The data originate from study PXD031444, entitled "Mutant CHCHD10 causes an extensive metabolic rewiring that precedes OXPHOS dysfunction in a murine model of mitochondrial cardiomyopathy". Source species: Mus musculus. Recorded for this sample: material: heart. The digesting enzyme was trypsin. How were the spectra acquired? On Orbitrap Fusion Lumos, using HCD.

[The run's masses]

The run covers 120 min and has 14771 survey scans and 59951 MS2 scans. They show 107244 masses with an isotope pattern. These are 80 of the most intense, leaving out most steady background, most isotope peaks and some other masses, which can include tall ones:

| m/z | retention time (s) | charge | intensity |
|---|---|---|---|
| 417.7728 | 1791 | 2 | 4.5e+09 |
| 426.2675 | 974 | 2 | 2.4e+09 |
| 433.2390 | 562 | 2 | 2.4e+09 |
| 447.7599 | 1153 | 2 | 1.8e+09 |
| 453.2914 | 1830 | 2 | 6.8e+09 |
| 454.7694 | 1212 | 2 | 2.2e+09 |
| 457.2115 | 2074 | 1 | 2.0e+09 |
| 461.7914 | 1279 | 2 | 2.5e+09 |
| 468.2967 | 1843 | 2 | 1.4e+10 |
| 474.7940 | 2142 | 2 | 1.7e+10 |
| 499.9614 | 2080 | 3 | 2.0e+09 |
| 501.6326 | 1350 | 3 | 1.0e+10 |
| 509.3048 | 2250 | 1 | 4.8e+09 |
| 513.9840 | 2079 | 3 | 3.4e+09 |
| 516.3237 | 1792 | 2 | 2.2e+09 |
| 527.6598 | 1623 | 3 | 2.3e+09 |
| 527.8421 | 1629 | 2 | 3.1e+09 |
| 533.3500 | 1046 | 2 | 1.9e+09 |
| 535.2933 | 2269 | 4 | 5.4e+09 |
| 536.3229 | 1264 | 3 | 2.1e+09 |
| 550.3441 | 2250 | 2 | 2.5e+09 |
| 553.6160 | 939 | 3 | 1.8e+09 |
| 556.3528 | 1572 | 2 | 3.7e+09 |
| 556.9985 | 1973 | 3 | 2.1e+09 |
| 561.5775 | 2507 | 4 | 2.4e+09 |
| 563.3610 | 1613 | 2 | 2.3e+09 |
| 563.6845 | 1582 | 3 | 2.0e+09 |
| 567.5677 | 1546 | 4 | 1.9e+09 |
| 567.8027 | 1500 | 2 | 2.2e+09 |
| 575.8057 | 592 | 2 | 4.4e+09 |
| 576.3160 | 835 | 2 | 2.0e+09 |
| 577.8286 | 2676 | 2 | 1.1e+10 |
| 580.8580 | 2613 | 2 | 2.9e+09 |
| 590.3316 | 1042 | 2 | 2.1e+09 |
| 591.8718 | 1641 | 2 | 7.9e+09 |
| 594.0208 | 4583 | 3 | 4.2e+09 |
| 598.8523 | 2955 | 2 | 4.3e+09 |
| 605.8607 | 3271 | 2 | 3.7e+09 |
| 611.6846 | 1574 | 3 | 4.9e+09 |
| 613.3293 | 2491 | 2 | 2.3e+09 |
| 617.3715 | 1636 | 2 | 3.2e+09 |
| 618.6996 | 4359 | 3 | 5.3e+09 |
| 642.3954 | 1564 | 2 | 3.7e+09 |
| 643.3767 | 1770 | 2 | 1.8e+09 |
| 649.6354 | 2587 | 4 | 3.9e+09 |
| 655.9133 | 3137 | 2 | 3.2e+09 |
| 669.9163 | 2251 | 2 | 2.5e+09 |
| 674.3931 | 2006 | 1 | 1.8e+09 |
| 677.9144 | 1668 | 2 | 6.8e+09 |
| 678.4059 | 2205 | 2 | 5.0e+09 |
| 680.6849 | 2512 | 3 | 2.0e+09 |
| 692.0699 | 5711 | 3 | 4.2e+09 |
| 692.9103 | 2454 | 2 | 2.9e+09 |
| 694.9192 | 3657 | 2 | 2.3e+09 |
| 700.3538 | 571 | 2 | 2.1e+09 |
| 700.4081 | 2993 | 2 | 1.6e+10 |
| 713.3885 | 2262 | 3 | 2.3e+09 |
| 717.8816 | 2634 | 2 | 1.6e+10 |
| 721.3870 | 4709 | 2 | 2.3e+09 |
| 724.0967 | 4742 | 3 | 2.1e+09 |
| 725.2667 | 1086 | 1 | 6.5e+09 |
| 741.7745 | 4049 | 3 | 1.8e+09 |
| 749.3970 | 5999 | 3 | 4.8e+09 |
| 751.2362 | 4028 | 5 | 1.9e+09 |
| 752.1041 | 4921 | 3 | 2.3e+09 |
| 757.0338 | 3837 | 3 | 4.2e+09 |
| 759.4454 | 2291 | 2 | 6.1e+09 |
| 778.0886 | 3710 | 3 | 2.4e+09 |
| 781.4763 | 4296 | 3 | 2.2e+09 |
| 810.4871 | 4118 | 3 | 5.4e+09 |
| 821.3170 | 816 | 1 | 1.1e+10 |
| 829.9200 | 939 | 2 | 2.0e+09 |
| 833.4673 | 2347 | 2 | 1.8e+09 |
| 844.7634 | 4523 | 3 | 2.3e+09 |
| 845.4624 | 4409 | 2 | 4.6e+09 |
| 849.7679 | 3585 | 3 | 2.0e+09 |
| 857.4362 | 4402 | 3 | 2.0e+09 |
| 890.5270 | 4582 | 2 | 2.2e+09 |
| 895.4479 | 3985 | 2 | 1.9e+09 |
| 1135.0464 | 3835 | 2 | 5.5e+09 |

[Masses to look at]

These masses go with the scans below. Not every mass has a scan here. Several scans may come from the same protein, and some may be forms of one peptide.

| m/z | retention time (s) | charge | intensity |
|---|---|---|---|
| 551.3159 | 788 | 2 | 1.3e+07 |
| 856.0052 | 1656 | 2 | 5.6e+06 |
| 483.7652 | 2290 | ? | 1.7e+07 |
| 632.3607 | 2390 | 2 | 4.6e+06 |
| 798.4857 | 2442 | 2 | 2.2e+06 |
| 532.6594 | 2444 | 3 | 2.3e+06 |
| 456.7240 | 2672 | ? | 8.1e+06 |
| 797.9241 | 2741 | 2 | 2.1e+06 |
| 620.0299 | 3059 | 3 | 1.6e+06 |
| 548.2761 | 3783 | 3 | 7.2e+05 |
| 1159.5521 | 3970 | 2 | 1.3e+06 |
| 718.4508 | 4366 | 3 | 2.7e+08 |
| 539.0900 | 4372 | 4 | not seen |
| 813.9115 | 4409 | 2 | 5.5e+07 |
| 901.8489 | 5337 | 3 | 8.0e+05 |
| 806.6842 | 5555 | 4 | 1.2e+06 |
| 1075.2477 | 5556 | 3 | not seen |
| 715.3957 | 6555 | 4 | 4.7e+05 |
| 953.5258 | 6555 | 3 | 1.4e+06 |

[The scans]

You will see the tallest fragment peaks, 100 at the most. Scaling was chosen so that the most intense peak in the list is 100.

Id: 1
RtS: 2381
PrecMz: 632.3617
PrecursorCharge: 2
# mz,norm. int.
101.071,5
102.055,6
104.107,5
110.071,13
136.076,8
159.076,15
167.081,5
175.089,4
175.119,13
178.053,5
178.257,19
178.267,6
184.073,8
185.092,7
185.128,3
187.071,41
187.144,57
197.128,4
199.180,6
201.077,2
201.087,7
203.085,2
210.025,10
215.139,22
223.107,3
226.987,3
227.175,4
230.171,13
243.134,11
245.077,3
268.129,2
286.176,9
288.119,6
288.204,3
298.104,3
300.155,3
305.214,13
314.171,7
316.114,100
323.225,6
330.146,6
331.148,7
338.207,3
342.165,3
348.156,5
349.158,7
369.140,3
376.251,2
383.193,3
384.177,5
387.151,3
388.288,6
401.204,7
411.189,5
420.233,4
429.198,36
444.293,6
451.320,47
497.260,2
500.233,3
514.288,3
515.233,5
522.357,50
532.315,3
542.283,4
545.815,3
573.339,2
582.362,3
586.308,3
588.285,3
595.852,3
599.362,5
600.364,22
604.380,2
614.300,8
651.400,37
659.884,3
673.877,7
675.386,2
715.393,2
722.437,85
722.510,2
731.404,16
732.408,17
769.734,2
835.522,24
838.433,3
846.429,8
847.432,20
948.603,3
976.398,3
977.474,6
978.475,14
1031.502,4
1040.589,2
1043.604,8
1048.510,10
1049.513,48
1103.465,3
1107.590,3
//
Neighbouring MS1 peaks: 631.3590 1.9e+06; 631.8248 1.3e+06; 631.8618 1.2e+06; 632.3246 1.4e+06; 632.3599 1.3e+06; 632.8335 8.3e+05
Matches:
* DAELIAEAK(tmtpro) [very high]
Peak assignments: 102.06 = Imm-E; 159.08 = a2; 185.13 = internal IA; 187.07 = b2; 199.18 = internal LI-CO; 201.09 = internal AE; 215.14 = internal EL-CO; 227.18 = internal LI; 243.13 = internal EL; 288.12 = a3; 298.10 = b3-H2O; 305.21 = cleaved tag; 314.17 = internal AEL; 316.11 = b3; 401.20 = a4; 411.19 = b4-H2O; 429.20 = b4; 451.32 = y1; 514.29 = a5; 522.36 = y2; 542.28 = b5; 651.40 = y3; 722.44 = y4; 835.52 = y5; 948.60 = y6

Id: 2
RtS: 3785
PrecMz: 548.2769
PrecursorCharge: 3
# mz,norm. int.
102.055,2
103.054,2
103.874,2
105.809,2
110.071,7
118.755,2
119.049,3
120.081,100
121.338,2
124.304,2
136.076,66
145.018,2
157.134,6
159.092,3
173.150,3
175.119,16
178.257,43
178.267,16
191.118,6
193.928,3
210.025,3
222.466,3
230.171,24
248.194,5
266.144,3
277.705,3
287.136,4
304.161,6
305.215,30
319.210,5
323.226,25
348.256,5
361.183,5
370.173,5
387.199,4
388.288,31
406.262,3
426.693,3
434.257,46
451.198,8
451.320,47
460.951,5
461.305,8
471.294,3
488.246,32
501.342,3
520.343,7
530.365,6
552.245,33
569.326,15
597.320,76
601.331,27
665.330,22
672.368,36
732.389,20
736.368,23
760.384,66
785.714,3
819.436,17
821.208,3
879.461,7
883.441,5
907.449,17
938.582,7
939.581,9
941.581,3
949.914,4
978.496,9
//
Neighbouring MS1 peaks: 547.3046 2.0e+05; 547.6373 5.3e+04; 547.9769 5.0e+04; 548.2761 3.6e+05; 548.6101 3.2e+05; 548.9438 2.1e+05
Matches:
* (tmtpro)-EYYFAITM(ox)ER [very high]
Peak assignments: 102.06 = Imm-E; 120.08 = Imm-F; 136.08 = Imm-Y; 175.12 = y1; 287.14 = y2-NH3; 304.16 = y2; 305.22 = cleaved tag; 387.20 = y3-CH4SO; 406.26 = a1; 434.26 = b1; 451.20 = y3; 488.25 = y4-CH4SO; 552.25 = y4; 569.33 = a2; 597.32 = b2; 601.33 = y5-CH4SO; 665.33 = y5; 672.37 = y6-CH4SO; 732.39 = a3; 736.37 = y6; 760.38 = b3; 819.44 = y7-CH4SO; 879.46 = a4; 883.44 = y7; 907.45 = b4; 978.50 = b5

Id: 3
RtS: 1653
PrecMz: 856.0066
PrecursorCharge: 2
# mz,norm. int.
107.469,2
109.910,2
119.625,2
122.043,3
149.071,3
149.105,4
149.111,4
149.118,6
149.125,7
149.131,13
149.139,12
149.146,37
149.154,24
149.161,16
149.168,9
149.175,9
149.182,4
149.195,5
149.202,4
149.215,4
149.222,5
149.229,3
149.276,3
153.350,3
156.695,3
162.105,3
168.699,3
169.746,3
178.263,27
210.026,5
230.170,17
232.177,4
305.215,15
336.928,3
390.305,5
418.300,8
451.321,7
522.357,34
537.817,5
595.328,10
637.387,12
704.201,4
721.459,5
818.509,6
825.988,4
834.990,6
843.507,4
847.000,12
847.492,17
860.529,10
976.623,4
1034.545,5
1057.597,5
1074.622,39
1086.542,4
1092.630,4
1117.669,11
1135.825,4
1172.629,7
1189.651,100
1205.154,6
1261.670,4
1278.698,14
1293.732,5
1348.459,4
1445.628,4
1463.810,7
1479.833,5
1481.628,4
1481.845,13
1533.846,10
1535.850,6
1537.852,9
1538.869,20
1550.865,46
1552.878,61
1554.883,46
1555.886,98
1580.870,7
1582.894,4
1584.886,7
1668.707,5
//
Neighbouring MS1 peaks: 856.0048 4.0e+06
Matches:
* (tmtpro)-LQGTRVDDAK(tmtpro) [high]
Peak assignments: 305.22 = cleaved tag; 390.31 = a1; 418.30 = b1; 451.32 = y1; 522.36 = y2; 537.82 = b7²⁺; 595.33 = b8²⁺; 637.39 = y3; 843.51 = b5-NH3; 847.00 = p-H2O²⁺; 847.49 = p-NH3²⁺; 860.53 = b5; 1057.60 = b7-NH3; 1074.62 = b7; 1172.63 = b8-NH3; 1189.65 = b8

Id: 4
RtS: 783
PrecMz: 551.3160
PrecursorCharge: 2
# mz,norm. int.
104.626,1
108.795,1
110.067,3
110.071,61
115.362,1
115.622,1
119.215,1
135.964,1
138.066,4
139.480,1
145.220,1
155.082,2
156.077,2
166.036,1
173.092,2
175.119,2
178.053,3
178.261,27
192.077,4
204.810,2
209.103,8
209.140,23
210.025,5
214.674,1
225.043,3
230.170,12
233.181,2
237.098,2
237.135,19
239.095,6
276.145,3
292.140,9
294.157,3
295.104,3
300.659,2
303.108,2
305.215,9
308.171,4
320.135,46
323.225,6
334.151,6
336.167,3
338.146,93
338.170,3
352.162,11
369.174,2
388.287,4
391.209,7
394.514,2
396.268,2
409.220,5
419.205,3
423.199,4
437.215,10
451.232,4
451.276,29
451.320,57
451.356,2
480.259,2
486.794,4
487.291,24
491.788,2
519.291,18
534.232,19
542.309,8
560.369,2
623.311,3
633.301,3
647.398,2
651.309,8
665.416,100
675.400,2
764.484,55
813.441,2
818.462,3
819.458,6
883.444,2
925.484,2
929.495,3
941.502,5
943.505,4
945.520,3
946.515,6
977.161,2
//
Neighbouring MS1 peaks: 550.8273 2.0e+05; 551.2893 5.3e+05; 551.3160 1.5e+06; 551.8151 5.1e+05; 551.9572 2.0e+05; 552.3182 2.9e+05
Matches:
* EAHVDVK(tmtpro) [very high]
Peak assignments: 110.07 = Imm-H; 173.09 = a2; 209.10 = internal AH; 209.14 = internal HV-CO; 237.14 = internal HV; 305.22 = cleaved tag; 308.17 = internal AHV; 320.14 = b3-H2O; 338.15 = b3; 352.16 = internal HVD; 409.22 = a4; 419.21 = b4-H2O; 423.20 = internal AHVD; 437.22 = b4; 451.23 = internal HVDV; 451.28 = y5²⁺; 451.32 = y1; 486.79 = y6²⁺; 534.23 = b5-H2O; 542.31 = p-H2O²⁺; 623.31 = a6; 633.30 = b6-H2O; 651.31 = b6; 665.42 = y3; 764.48 = y4

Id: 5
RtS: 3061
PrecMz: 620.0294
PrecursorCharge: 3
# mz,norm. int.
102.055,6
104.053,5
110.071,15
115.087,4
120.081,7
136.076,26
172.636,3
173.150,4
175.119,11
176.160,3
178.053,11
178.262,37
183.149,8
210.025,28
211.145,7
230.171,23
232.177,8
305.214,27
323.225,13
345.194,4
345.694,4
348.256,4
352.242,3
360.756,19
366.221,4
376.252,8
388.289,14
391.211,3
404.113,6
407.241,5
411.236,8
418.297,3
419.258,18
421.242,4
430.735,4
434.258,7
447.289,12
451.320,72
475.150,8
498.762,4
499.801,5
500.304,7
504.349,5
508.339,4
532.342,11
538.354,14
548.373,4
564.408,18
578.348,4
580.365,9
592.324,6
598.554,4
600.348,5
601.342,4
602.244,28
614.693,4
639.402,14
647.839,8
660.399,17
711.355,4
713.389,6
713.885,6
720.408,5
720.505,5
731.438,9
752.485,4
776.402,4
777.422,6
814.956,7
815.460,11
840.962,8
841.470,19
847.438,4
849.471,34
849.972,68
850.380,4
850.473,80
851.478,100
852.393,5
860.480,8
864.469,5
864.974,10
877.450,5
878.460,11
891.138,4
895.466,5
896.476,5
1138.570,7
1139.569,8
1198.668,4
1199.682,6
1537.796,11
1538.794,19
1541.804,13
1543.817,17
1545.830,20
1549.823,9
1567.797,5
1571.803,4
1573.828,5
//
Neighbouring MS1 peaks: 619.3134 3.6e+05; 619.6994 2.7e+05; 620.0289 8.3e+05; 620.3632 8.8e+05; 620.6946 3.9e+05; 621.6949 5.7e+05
Matches:
* (tmtpro)-NLQAEYDRLK(tmtpro) [very high]
Peak assignments: 102.06 = Imm-E; 136.08 = Imm-Y; 305.21 = cleaved tag; 352.24 = y3-NH3²⁺; 360.76 = y3²⁺; 419.26 = b1; 451.32 = y1; 499.80 = y5²⁺; 504.35 = a2; 532.34 = b2; 564.41 = y2; 647.84 = b8²⁺; 660.40 = b3; 720.41 = y9²⁺; 720.51 = y3; 731.44 = b4; 860.48 = b5; 1138.57 = b7; 1139.57 = b7 13C; 1198.67 = y7

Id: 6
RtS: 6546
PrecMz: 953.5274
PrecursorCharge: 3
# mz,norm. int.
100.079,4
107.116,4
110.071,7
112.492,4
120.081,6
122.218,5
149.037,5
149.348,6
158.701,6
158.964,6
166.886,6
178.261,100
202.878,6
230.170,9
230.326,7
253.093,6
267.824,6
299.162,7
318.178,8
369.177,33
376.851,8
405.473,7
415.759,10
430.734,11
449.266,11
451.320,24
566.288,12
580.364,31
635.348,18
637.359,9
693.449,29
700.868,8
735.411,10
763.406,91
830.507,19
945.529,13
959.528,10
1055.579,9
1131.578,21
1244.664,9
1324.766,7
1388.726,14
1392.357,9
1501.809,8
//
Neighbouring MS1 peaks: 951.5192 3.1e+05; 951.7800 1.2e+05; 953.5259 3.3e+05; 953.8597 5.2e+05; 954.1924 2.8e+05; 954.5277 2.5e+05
Matches:
* (tmtpro)-GSWQPVGDLLIDSLQDHLEK(tmtpro) [very high]
Peak assignments: 110.07 = Imm-H; 253.09 = internal DH; 369.18 = internal PVGD; 415.76 = y4²⁺; 449.27 = b2; 451.32 = y1; 580.36 = y2; 635.35 = b3; 637.36 = y8²⁺; 693.45 = y3; 735.41 = a4; 763.41 = b4; 830.51 = y4; 945.53 = y5; 959.53 = b6; 1055.58 = y6-H2O; 1131.58 = b8; 1244.66 = b9; 1388.73 = y9; 1501.81 = y10

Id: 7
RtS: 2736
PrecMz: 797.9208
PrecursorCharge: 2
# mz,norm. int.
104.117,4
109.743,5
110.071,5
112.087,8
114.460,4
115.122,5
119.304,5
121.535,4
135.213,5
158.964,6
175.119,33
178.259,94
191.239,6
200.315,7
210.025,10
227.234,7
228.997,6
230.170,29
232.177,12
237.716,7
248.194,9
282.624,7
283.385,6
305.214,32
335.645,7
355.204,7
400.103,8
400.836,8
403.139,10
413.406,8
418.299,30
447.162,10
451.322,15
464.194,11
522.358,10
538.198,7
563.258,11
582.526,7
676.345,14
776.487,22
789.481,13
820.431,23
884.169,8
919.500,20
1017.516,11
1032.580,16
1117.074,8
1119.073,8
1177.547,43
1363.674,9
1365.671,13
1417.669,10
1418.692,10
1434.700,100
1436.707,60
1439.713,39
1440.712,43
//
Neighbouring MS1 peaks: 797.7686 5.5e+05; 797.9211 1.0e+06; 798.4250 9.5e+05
Matches:
* (tmtpro)-IC(cam)NQVLVC(cam)ER [very high]
Peak assignments: 112.09 = Imm-R-NH3; 175.12 = y1; 305.21 = cleaved tag; 403.14 = internal C(cam)NQ; 418.30 = b1; 447.16 = y3-NH3; 464.19 = y3; 563.26 = y4; 676.35 = y5; 820.43 = b4; 919.50 = b5; 1017.52 = y8; 1032.58 = b6; 1177.55 = y9

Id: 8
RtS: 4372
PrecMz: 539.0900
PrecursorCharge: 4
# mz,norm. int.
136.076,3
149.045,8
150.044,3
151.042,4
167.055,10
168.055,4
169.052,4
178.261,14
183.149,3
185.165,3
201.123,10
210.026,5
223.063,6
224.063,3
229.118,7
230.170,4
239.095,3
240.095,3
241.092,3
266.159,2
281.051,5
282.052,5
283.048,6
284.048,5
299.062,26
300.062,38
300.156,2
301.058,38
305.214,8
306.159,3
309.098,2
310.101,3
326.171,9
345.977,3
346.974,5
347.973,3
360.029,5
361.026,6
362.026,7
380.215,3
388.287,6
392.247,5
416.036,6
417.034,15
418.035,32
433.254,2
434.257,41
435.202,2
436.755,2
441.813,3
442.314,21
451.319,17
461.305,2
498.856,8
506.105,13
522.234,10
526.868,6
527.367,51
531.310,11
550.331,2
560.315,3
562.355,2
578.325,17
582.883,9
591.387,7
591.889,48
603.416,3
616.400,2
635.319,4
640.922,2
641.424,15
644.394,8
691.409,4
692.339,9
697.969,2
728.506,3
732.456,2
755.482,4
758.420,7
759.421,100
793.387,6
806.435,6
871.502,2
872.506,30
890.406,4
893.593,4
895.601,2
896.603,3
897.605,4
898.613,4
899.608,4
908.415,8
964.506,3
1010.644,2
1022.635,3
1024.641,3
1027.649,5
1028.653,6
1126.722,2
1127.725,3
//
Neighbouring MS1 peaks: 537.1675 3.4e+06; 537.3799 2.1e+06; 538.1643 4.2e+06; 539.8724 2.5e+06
Matches:
* (tmtpro)-EPIDIVEGIK(tmtpro)K(tmtpro) [very high]
Peak assignments: 201.12 = internal ID-CO; 229.12 = internal ID; 300.16 = internal EGI; 305.21 = cleaved tag; 326.17 = internal PID; 434.26 = b1; 442.31 = y2²⁺; 451.32 = y1; 498.86 = y3²⁺; 527.37 = y4²⁺; 531.31 = b2; 582.88 = y5-H2O²⁺; 591.89 = y5²⁺; 603.42 = internal GIK(tmtpro); 616.40 = a3; 641.42 = y6²⁺; 644.39 = b3; 697.97 = y7²⁺; 732.46 = internal EGIK(tmtpro); 755.48 = y8²⁺; 759.42 = b4; 872.51 = b5

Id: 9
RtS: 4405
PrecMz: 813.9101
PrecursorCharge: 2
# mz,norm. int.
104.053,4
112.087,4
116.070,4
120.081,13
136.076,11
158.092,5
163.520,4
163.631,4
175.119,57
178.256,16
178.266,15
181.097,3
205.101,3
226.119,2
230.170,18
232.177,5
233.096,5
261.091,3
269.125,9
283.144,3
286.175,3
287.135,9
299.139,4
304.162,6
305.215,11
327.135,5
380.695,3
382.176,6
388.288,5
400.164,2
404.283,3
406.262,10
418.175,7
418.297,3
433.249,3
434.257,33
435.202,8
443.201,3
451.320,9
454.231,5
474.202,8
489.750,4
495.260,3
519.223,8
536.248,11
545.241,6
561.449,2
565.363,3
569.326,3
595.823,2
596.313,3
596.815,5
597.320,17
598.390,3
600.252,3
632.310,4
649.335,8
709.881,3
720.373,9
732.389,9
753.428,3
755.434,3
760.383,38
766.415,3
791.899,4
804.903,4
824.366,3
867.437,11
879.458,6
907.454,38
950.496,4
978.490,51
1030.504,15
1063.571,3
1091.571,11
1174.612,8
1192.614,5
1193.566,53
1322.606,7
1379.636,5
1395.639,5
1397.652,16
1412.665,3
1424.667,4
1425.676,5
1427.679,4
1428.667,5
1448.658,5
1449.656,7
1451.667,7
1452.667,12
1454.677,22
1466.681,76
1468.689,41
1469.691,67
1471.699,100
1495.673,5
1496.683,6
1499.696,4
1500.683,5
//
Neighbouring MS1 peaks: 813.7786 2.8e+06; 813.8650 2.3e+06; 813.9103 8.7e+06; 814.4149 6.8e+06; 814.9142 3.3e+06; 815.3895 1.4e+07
Against scan 2, this peptide measures about 16.00 Da lighter. Recurring here: that scan's b1, b2, b3, b4, b5, y1 and y2. Shifted by that mass: that scan's y3 to 435.20, y4 to 536.25, y5 to 649.34, y6 to 720.37, y7 to 867.44.
Matches:
* (tmtpro)-EYYFAITMER [very high]
Peak assignments: 104.05 = Imm-M; 112.09 = Imm-R-NH3; 120.08 = Imm-F; 136.08 = Imm-Y; 158.09 = y1-NH3; 175.12 = y1; 205.10 = internal TM-CO; 233.10 = internal TM; 261.09 = internal ME; 286.18 = internal AIT; 287.14 = y2-NH3; 299.14 = internal YY-CO; 304.16 = y2; 305.22 = cleaved tag; 327.14 = internal YY; 382.18 = internal YFA; 406.26 = a1; 418.18 = y3-NH3; 434.26 = b1; 435.20 = y3; 474.20 = internal YYF; 495.26 = internal YFAI; 519.22 = y4-NH3; 536.25 = y4; 545.24 = internal YYFA; 569.33 = a2; 597.32 = b2; 632.31 = y5-NH3; 649.34 = y5; 720.37 = y6; 732.39 = a3; 760.38 = b3; 804.90 = p-H2O²⁺; 867.44 = y7; 879.46 = a4; 907.45 = b4; 950.50 = a5; 978.49 = b5; 1030.50 = y8; 1063.57 = a6; 1091.57 = b6; 1174.61 = b7-H2O; 1192.61 = b7; 1193.57 = y9

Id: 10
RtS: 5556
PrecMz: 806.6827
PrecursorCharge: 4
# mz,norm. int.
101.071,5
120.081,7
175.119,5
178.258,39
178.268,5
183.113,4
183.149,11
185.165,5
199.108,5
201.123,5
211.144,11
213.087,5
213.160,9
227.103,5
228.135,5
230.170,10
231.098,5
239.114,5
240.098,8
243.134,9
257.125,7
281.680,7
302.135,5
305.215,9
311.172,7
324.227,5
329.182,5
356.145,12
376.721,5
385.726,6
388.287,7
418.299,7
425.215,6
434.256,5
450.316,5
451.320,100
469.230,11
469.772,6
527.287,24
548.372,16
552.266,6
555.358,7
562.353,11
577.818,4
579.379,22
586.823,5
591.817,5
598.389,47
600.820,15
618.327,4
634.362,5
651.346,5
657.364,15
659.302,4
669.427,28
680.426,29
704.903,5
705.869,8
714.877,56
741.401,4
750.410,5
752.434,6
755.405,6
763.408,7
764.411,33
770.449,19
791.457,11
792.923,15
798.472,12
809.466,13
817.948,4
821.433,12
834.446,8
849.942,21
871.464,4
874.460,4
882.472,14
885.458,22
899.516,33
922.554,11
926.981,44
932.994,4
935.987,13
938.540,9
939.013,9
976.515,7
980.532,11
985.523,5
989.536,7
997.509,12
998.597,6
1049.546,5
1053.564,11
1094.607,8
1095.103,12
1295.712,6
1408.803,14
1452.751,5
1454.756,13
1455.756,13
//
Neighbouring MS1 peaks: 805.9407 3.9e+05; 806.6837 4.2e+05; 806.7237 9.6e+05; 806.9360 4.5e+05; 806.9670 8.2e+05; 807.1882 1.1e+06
Matches:
* (tmtpro)-LHGGTPAN(deam)FLDVGGGATVQQVTEAFK(tmtpro) [high]
Peak assignments: 101.07 = Imm-Q; 120.08 = Imm-F; 183.11 = internal TV-H2O; 199.11 = internal TP; 201.12 = internal TV; 213.09 = internal TE-H2O; 228.14 = internal VQ; 231.10 = internal TE; 257.13 = internal QQ; 302.14 = internal TEA; 305.22 = cleaved tag; 311.17 = internal TVQ-H2O; 329.18 = internal TVQ; 376.72 = b5-H2O²⁺; 385.73 = b5²⁺; 418.30 = b1; 434.26 = b6²⁺; 451.32 = y1; 469.77 = b7²⁺; 527.29 = b8²⁺; 555.36 = b2; 591.82 = b9-H2O²⁺; 598.39 = y2; 600.82 = b9²⁺; 657.36 = b10²⁺; 659.30 = internal PAN(deam)FLD; 669.43 = y3; 705.87 = b11-H2O²⁺; 714.88 = b11²⁺; 752.43 = b5-H2O; 755.41 = b12-H2O²⁺; 764.41 = b12²⁺; 770.45 = b5; 792.92 = b13²⁺; 798.47 = y4; 821.43 = b14²⁺; 849.94 = b15²⁺; 885.46 = b16²⁺; 899.52 = y5; 926.98 = b17-H2O²⁺; 935.99 = b17²⁺; 938.54 = b7; 976.52 = b18-H2O²⁺; 985.52 = b18²⁺; 1049.55 = b19²⁺; 1053.56 = b8; 1295.71 = b10-H2O

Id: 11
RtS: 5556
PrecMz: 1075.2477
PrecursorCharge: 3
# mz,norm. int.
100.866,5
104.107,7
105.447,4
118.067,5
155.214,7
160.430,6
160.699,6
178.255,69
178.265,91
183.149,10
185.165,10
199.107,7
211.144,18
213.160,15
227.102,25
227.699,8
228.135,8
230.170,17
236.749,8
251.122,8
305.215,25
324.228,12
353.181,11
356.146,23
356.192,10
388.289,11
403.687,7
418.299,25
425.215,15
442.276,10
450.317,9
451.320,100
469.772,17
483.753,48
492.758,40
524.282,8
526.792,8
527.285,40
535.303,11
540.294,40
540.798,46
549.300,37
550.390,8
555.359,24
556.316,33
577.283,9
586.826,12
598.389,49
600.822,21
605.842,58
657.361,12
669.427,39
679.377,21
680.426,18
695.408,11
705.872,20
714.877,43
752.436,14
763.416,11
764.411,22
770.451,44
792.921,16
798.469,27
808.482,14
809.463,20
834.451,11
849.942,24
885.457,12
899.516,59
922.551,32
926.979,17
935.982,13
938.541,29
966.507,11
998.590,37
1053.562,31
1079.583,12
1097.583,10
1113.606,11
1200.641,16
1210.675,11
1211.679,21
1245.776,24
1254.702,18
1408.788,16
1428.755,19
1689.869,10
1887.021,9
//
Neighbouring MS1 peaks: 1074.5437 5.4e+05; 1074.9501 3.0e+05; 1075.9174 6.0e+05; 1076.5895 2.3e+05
The same neutral mass as scan 10, at another charge and at about the same time. Recurring here: scan 10's b15²⁺, b16²⁺, b17²⁺, y1, y2, y3, y4 and y5.
Matches:
* (tmtpro)-LHGGTPAN(deam)FLDVGGGATVQQVTEAFK(tmtpro) [very high]
Peak assignments: 199.11 = internal TP; 228.14 = internal VQ; 305.22 = cleaved tag; 356.19 = internal VQQ; 418.30 = b1; 451.32 = y1; 469.77 = b7²⁺; 527.29 = b8²⁺; 555.36 = b2; 598.39 = y2; 600.82 = b9²⁺; 657.36 = b10²⁺; 669.43 = y3; 705.87 = b11-H2O²⁺; 714.88 = b11²⁺; 752.44 = b5-H2O; 764.41 = b12²⁺; 770.45 = b5; 792.92 = b13²⁺; 798.47 = y4; 849.94 = b15²⁺; 885.46 = b16²⁺; 899.52 = y5; 926.98 = b17-H2O²⁺; 935.98 = b17²⁺; 938.54 = b7; 998.59 = y6; 1053.56 = b8; 1200.64 = b9; 1254.70 = y8; 1428.76 = b11

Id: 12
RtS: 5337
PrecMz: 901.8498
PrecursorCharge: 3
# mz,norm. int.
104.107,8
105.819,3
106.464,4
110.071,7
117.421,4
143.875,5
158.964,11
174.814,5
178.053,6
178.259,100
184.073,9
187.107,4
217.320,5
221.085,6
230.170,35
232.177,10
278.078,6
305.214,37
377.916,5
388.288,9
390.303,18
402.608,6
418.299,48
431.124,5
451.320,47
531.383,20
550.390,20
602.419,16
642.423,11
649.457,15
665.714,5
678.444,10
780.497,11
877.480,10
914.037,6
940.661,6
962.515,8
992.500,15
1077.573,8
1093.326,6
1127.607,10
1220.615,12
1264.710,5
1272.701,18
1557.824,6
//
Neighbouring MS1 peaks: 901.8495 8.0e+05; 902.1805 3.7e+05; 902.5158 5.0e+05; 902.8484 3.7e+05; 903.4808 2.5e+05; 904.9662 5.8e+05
Matches:
* (tmtpro)-ILAC(cam)DDLDEAAK(tmtpro)MVVK(tmtpro) [very high]
Peak assignments: 305.21 = cleaved tag; 390.30 = a1; 418.30 = b1; 451.32 = y1; 531.38 = b2; 550.39 = y2; 602.42 = b3; 642.42 = y6²⁺; 649.46 = y3; 780.50 = y4; 877.48 = b5; 914.04 = y11²⁺; 962.52 = b12²⁺; 992.50 = b6; 1077.57 = b14²⁺; 1220.62 = b8

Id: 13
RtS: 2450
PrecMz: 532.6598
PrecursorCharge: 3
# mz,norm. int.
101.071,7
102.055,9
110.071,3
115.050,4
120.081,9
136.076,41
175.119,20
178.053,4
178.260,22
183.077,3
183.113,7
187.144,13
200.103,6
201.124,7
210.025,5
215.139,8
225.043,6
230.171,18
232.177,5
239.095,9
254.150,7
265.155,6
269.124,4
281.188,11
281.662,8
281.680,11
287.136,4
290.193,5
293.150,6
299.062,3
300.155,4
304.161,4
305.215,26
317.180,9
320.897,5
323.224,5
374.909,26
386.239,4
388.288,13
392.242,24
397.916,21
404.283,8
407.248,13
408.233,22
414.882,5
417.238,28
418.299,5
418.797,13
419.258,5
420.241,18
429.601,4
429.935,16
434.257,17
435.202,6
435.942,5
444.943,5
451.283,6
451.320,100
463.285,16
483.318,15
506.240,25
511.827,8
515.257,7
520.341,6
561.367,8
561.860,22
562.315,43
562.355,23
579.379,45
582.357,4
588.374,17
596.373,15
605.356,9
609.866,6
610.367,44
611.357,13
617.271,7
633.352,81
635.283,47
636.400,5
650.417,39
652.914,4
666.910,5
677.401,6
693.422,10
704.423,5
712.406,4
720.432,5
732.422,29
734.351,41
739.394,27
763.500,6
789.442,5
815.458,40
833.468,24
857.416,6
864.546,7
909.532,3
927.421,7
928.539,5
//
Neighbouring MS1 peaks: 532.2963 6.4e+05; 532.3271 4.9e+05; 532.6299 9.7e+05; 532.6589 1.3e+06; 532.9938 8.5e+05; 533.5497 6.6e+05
Matches:
* (tmtpro)-EQAVTLAQK(tmtpro) [very high]
Peak assignments: 101.07 = Imm-Q; 102.06 = Imm-E; 281.68 = y2-NH3²⁺; 290.19 = y2²⁺; 305.22 = cleaved tag; 434.26 = b1; 451.32 = y1; 561.37 = y2-H2O; 562.32 = b2; 562.36 = y2-NH3; 579.38 = y2; 605.36 = a3; 633.35 = b3; 650.42 = y3; 704.42 = a4; 732.42 = b4; 763.50 = y4; 815.46 = b5-H2O; 833.47 = b5; 864.55 = y5; 928.54 = b6-H2O

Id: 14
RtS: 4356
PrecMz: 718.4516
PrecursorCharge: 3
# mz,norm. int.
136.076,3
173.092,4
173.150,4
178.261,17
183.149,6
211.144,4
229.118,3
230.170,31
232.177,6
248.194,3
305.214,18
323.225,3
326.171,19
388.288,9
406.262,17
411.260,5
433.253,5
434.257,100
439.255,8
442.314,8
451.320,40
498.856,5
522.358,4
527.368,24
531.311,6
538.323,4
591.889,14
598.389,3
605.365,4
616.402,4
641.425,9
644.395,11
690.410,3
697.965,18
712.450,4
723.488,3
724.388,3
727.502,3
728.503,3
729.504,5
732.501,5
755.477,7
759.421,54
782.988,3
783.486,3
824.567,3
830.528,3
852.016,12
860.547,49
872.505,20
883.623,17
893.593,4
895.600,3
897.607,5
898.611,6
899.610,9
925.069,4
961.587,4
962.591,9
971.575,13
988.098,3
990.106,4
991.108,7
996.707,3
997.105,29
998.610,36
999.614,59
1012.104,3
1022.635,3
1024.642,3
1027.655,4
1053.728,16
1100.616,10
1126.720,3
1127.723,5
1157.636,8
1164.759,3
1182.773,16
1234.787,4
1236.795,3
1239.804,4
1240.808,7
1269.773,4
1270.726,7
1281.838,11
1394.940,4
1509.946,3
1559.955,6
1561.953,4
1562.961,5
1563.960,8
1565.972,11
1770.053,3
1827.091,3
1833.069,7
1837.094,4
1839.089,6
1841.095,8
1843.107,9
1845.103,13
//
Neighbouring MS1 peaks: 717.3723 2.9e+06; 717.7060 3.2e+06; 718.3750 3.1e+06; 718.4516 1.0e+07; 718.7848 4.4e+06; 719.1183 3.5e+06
Same neutral mass as scan 8, at another charge and at about the same time. Shared peaks include scan 8's y1, y2²⁺, y3²⁺, y4²⁺, y5²⁺, y6²⁺, y7²⁺ and y8²⁺.
Matches:
* (tmtpro)-EPIDIVEGIK(tmtpro)K(tmtpro) [very high]
Peak assignments: 183.15 = internal PI-CO; 211.14 = internal PI; 229.12 = internal ID; 305.21 = cleaved tag; 326.17 = internal PID; 406.26 = a1; 434.26 = b1; 439.26 = internal PIDI; 442.31 = y2²⁺; 451.32 = y1; 498.86 = y3²⁺; 527.37 = y4²⁺; 531.31 = b2; 538.32 = internal PIDIV; 591.89 = y5²⁺; 616.40 = a3; 641.43 = y6²⁺; 644.40 = b3; 697.97 = y7²⁺; 712.45 = p-H2O³⁺; 755.48 = y8²⁺; 759.42 = b4; 852.02 = b10²⁺; 860.55 = y10²⁺; 872.51 = b5; 883.62 = y2; 971.58 = b6; 996.71 = y3; 1053.73 = y4; 1100.62 = b7; 1157.64 = b8; 1164.76 = y5-H2O; 1182.77 = y5; 1270.73 = b9; 1281.84 = y6; 1509.95 = y8

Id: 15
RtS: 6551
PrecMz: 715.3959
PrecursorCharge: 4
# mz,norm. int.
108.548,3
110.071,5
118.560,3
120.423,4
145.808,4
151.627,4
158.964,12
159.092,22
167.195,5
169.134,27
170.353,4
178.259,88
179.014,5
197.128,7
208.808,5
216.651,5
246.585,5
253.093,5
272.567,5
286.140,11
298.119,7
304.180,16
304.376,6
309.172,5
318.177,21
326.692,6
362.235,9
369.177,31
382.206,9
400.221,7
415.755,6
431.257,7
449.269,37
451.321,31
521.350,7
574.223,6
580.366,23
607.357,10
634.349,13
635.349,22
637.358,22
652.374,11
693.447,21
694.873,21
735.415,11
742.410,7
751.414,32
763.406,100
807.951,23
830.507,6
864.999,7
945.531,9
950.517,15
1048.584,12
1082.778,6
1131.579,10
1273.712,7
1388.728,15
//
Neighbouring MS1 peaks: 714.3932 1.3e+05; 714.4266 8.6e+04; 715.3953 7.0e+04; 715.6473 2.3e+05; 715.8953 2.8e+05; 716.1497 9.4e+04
Same neutral mass as scan 6, in a different charge state and at about the same time. The peaks in common include that scan's y1, y2, y3, y4, y4²⁺, y5, y8²⁺ and y9.
Matches:
* (tmtpro)-GSWQPVGDLLIDSLQDHLEK(tmtpro) [very high]
Peak assignments: 110.07 = Imm-H; 159.09 = Imm-W; 169.13 = internal PV-CO; 197.13 = internal PV; 253.09 = internal DH; 286.14 = internal GDL; 362.24 = b1; 369.18 = internal PVGD; 415.76 = y4²⁺; 431.26 = b2-H2O; 449.27 = b2; 451.32 = y1; 580.37 = y2; 607.36 = a3; 635.35 = b3; 637.36 = y8²⁺; 693.45 = y3; 694.87 = y9²⁺; 735.42 = a4; 742.41 = y10-H2O²⁺; 751.41 = y10²⁺; 763.41 = b4; 807.95 = y11²⁺; 830.51 = y4; 945.53 = y5; 950.52 = y14²⁺; 1048.58 = y16²⁺; 1131.58 = b8; 1273.71 = y8; 1388.73 = y9

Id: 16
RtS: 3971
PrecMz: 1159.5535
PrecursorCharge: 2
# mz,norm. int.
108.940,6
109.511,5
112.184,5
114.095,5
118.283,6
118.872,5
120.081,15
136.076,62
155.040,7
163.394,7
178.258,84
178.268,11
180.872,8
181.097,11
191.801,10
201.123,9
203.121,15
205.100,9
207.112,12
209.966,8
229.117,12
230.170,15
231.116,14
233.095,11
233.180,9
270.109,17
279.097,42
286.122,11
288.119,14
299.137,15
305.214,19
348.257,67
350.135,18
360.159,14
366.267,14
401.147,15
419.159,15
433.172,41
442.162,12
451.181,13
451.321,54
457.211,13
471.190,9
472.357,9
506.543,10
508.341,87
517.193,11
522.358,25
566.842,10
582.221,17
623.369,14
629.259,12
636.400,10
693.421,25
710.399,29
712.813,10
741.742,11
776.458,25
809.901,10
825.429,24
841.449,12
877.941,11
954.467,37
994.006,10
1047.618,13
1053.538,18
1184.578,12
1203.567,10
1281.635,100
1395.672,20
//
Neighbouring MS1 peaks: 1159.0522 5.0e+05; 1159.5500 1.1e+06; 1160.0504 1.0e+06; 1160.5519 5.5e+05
Matches:
* YDATMVEINPMVEDSDGK(tmtpro) [very high]
Peak assignments: 136.08 = Imm-Y; 201.12 = internal VE-CO; 203.12 = internal MV-CO; 205.10 = internal TM-CO; 229.12 = internal VE; 231.12 = internal MV; 233.10 = internal TM; 270.11 = internal DAT-H2O; 279.10 = b2; 288.12 = internal DAT; 305.21 = cleaved tag; 350.14 = b3; 360.16 = internal MVE; 419.16 = internal DATM; 433.17 = b4-H2O; 451.18 = b4; 451.32 = y1; 457.21 = internal PMVE; 508.34 = y2; 582.22 = b5; 623.37 = y3; 710.40 = y4; 825.43 = y5; 954.47 = y6; 1053.54 = y7; 1184.58 = y8; 1281.64 = y9; 1395.67 = y10

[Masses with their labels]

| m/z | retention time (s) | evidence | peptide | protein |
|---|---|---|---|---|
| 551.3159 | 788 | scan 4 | EAHVDVK(tmtpro) | Sucla2 (or a close relative) |
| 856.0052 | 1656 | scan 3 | (tmtpro)-LQGTRVDDAK(tmtpro) | Sucla2 |
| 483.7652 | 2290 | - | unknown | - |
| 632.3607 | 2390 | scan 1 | DAELIAEAK(tmtpro) | Dmd |
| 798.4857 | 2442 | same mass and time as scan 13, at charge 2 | (tmtpro)-EQAVTLAQK(tmtpro) | Sucla2 |
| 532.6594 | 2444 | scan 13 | (tmtpro)-EQAVTLAQK(tmtpro) | Sucla2 |
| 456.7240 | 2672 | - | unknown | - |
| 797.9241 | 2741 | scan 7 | (tmtpro)-IC(cam)NQVLVC(cam)ER | Sucla2 |
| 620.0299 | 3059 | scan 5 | (tmtpro)-NLQAEYDRLK(tmtpro) | Dmd |
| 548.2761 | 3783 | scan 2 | (tmtpro)-EYYFAITM(ox)ER | Sucla2 |
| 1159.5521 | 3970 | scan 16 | YDATMVEINPMVEDSDGK(tmtpro) | Sucla2 |
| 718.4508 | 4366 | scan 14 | (tmtpro)-EPIDIVEGIK(tmtpro)K(tmtpro) | Sucla2 |
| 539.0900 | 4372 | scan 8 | (tmtpro)-EPIDIVEGIK(tmtpro)K(tmtpro) | Sucla2 |
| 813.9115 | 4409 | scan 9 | (tmtpro)-EYYFAITMER | Sucla2 |
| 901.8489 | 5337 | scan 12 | (tmtpro)-ILAC(cam)DDLDEAAK(tmtpro)MVVK(tmtpro) | Sucla2 |
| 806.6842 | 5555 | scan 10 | (tmtpro)-LHGGTPAN(deam)FLDVGGGATVQQVTEAFK(tmtpro) | Sucla2 |
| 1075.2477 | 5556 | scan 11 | (tmtpro)-LHGGTPAN(deam)FLDVGGGATVQQVTEAFK(tmtpro) | Sucla2 |
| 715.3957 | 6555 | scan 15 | (tmtpro)-GSWQPVGDLLIDSLQDHLEK(tmtpro) | Dmd |
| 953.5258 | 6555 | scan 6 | (tmtpro)-GSWQPVGDLLIDSLQDHLEK(tmtpro) | Dmd |

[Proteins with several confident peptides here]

- Scans 1, 5, 6 and 15: 3 peptides of Dystrophin (Dmd, P11531). These scans cover residues 2951-2970, 3512-3521 and 3548-3556 of its 3678 residues.
- Scans 2, 3, 4, 7, 8, 9, 10, 11, 12, 13, 14 and 16: 9 peptides of Succinate--CoA ligase [ADP-forming] subunit beta, mitochondrial (Sucla2, Q9Z2I9). These scans cover residues 151-160, 166-175, 206-225, 250-267, 337-362, 408-417, 427-442 and 452-458 of its 463 residues. 1 of the peptides could also come from a close relative.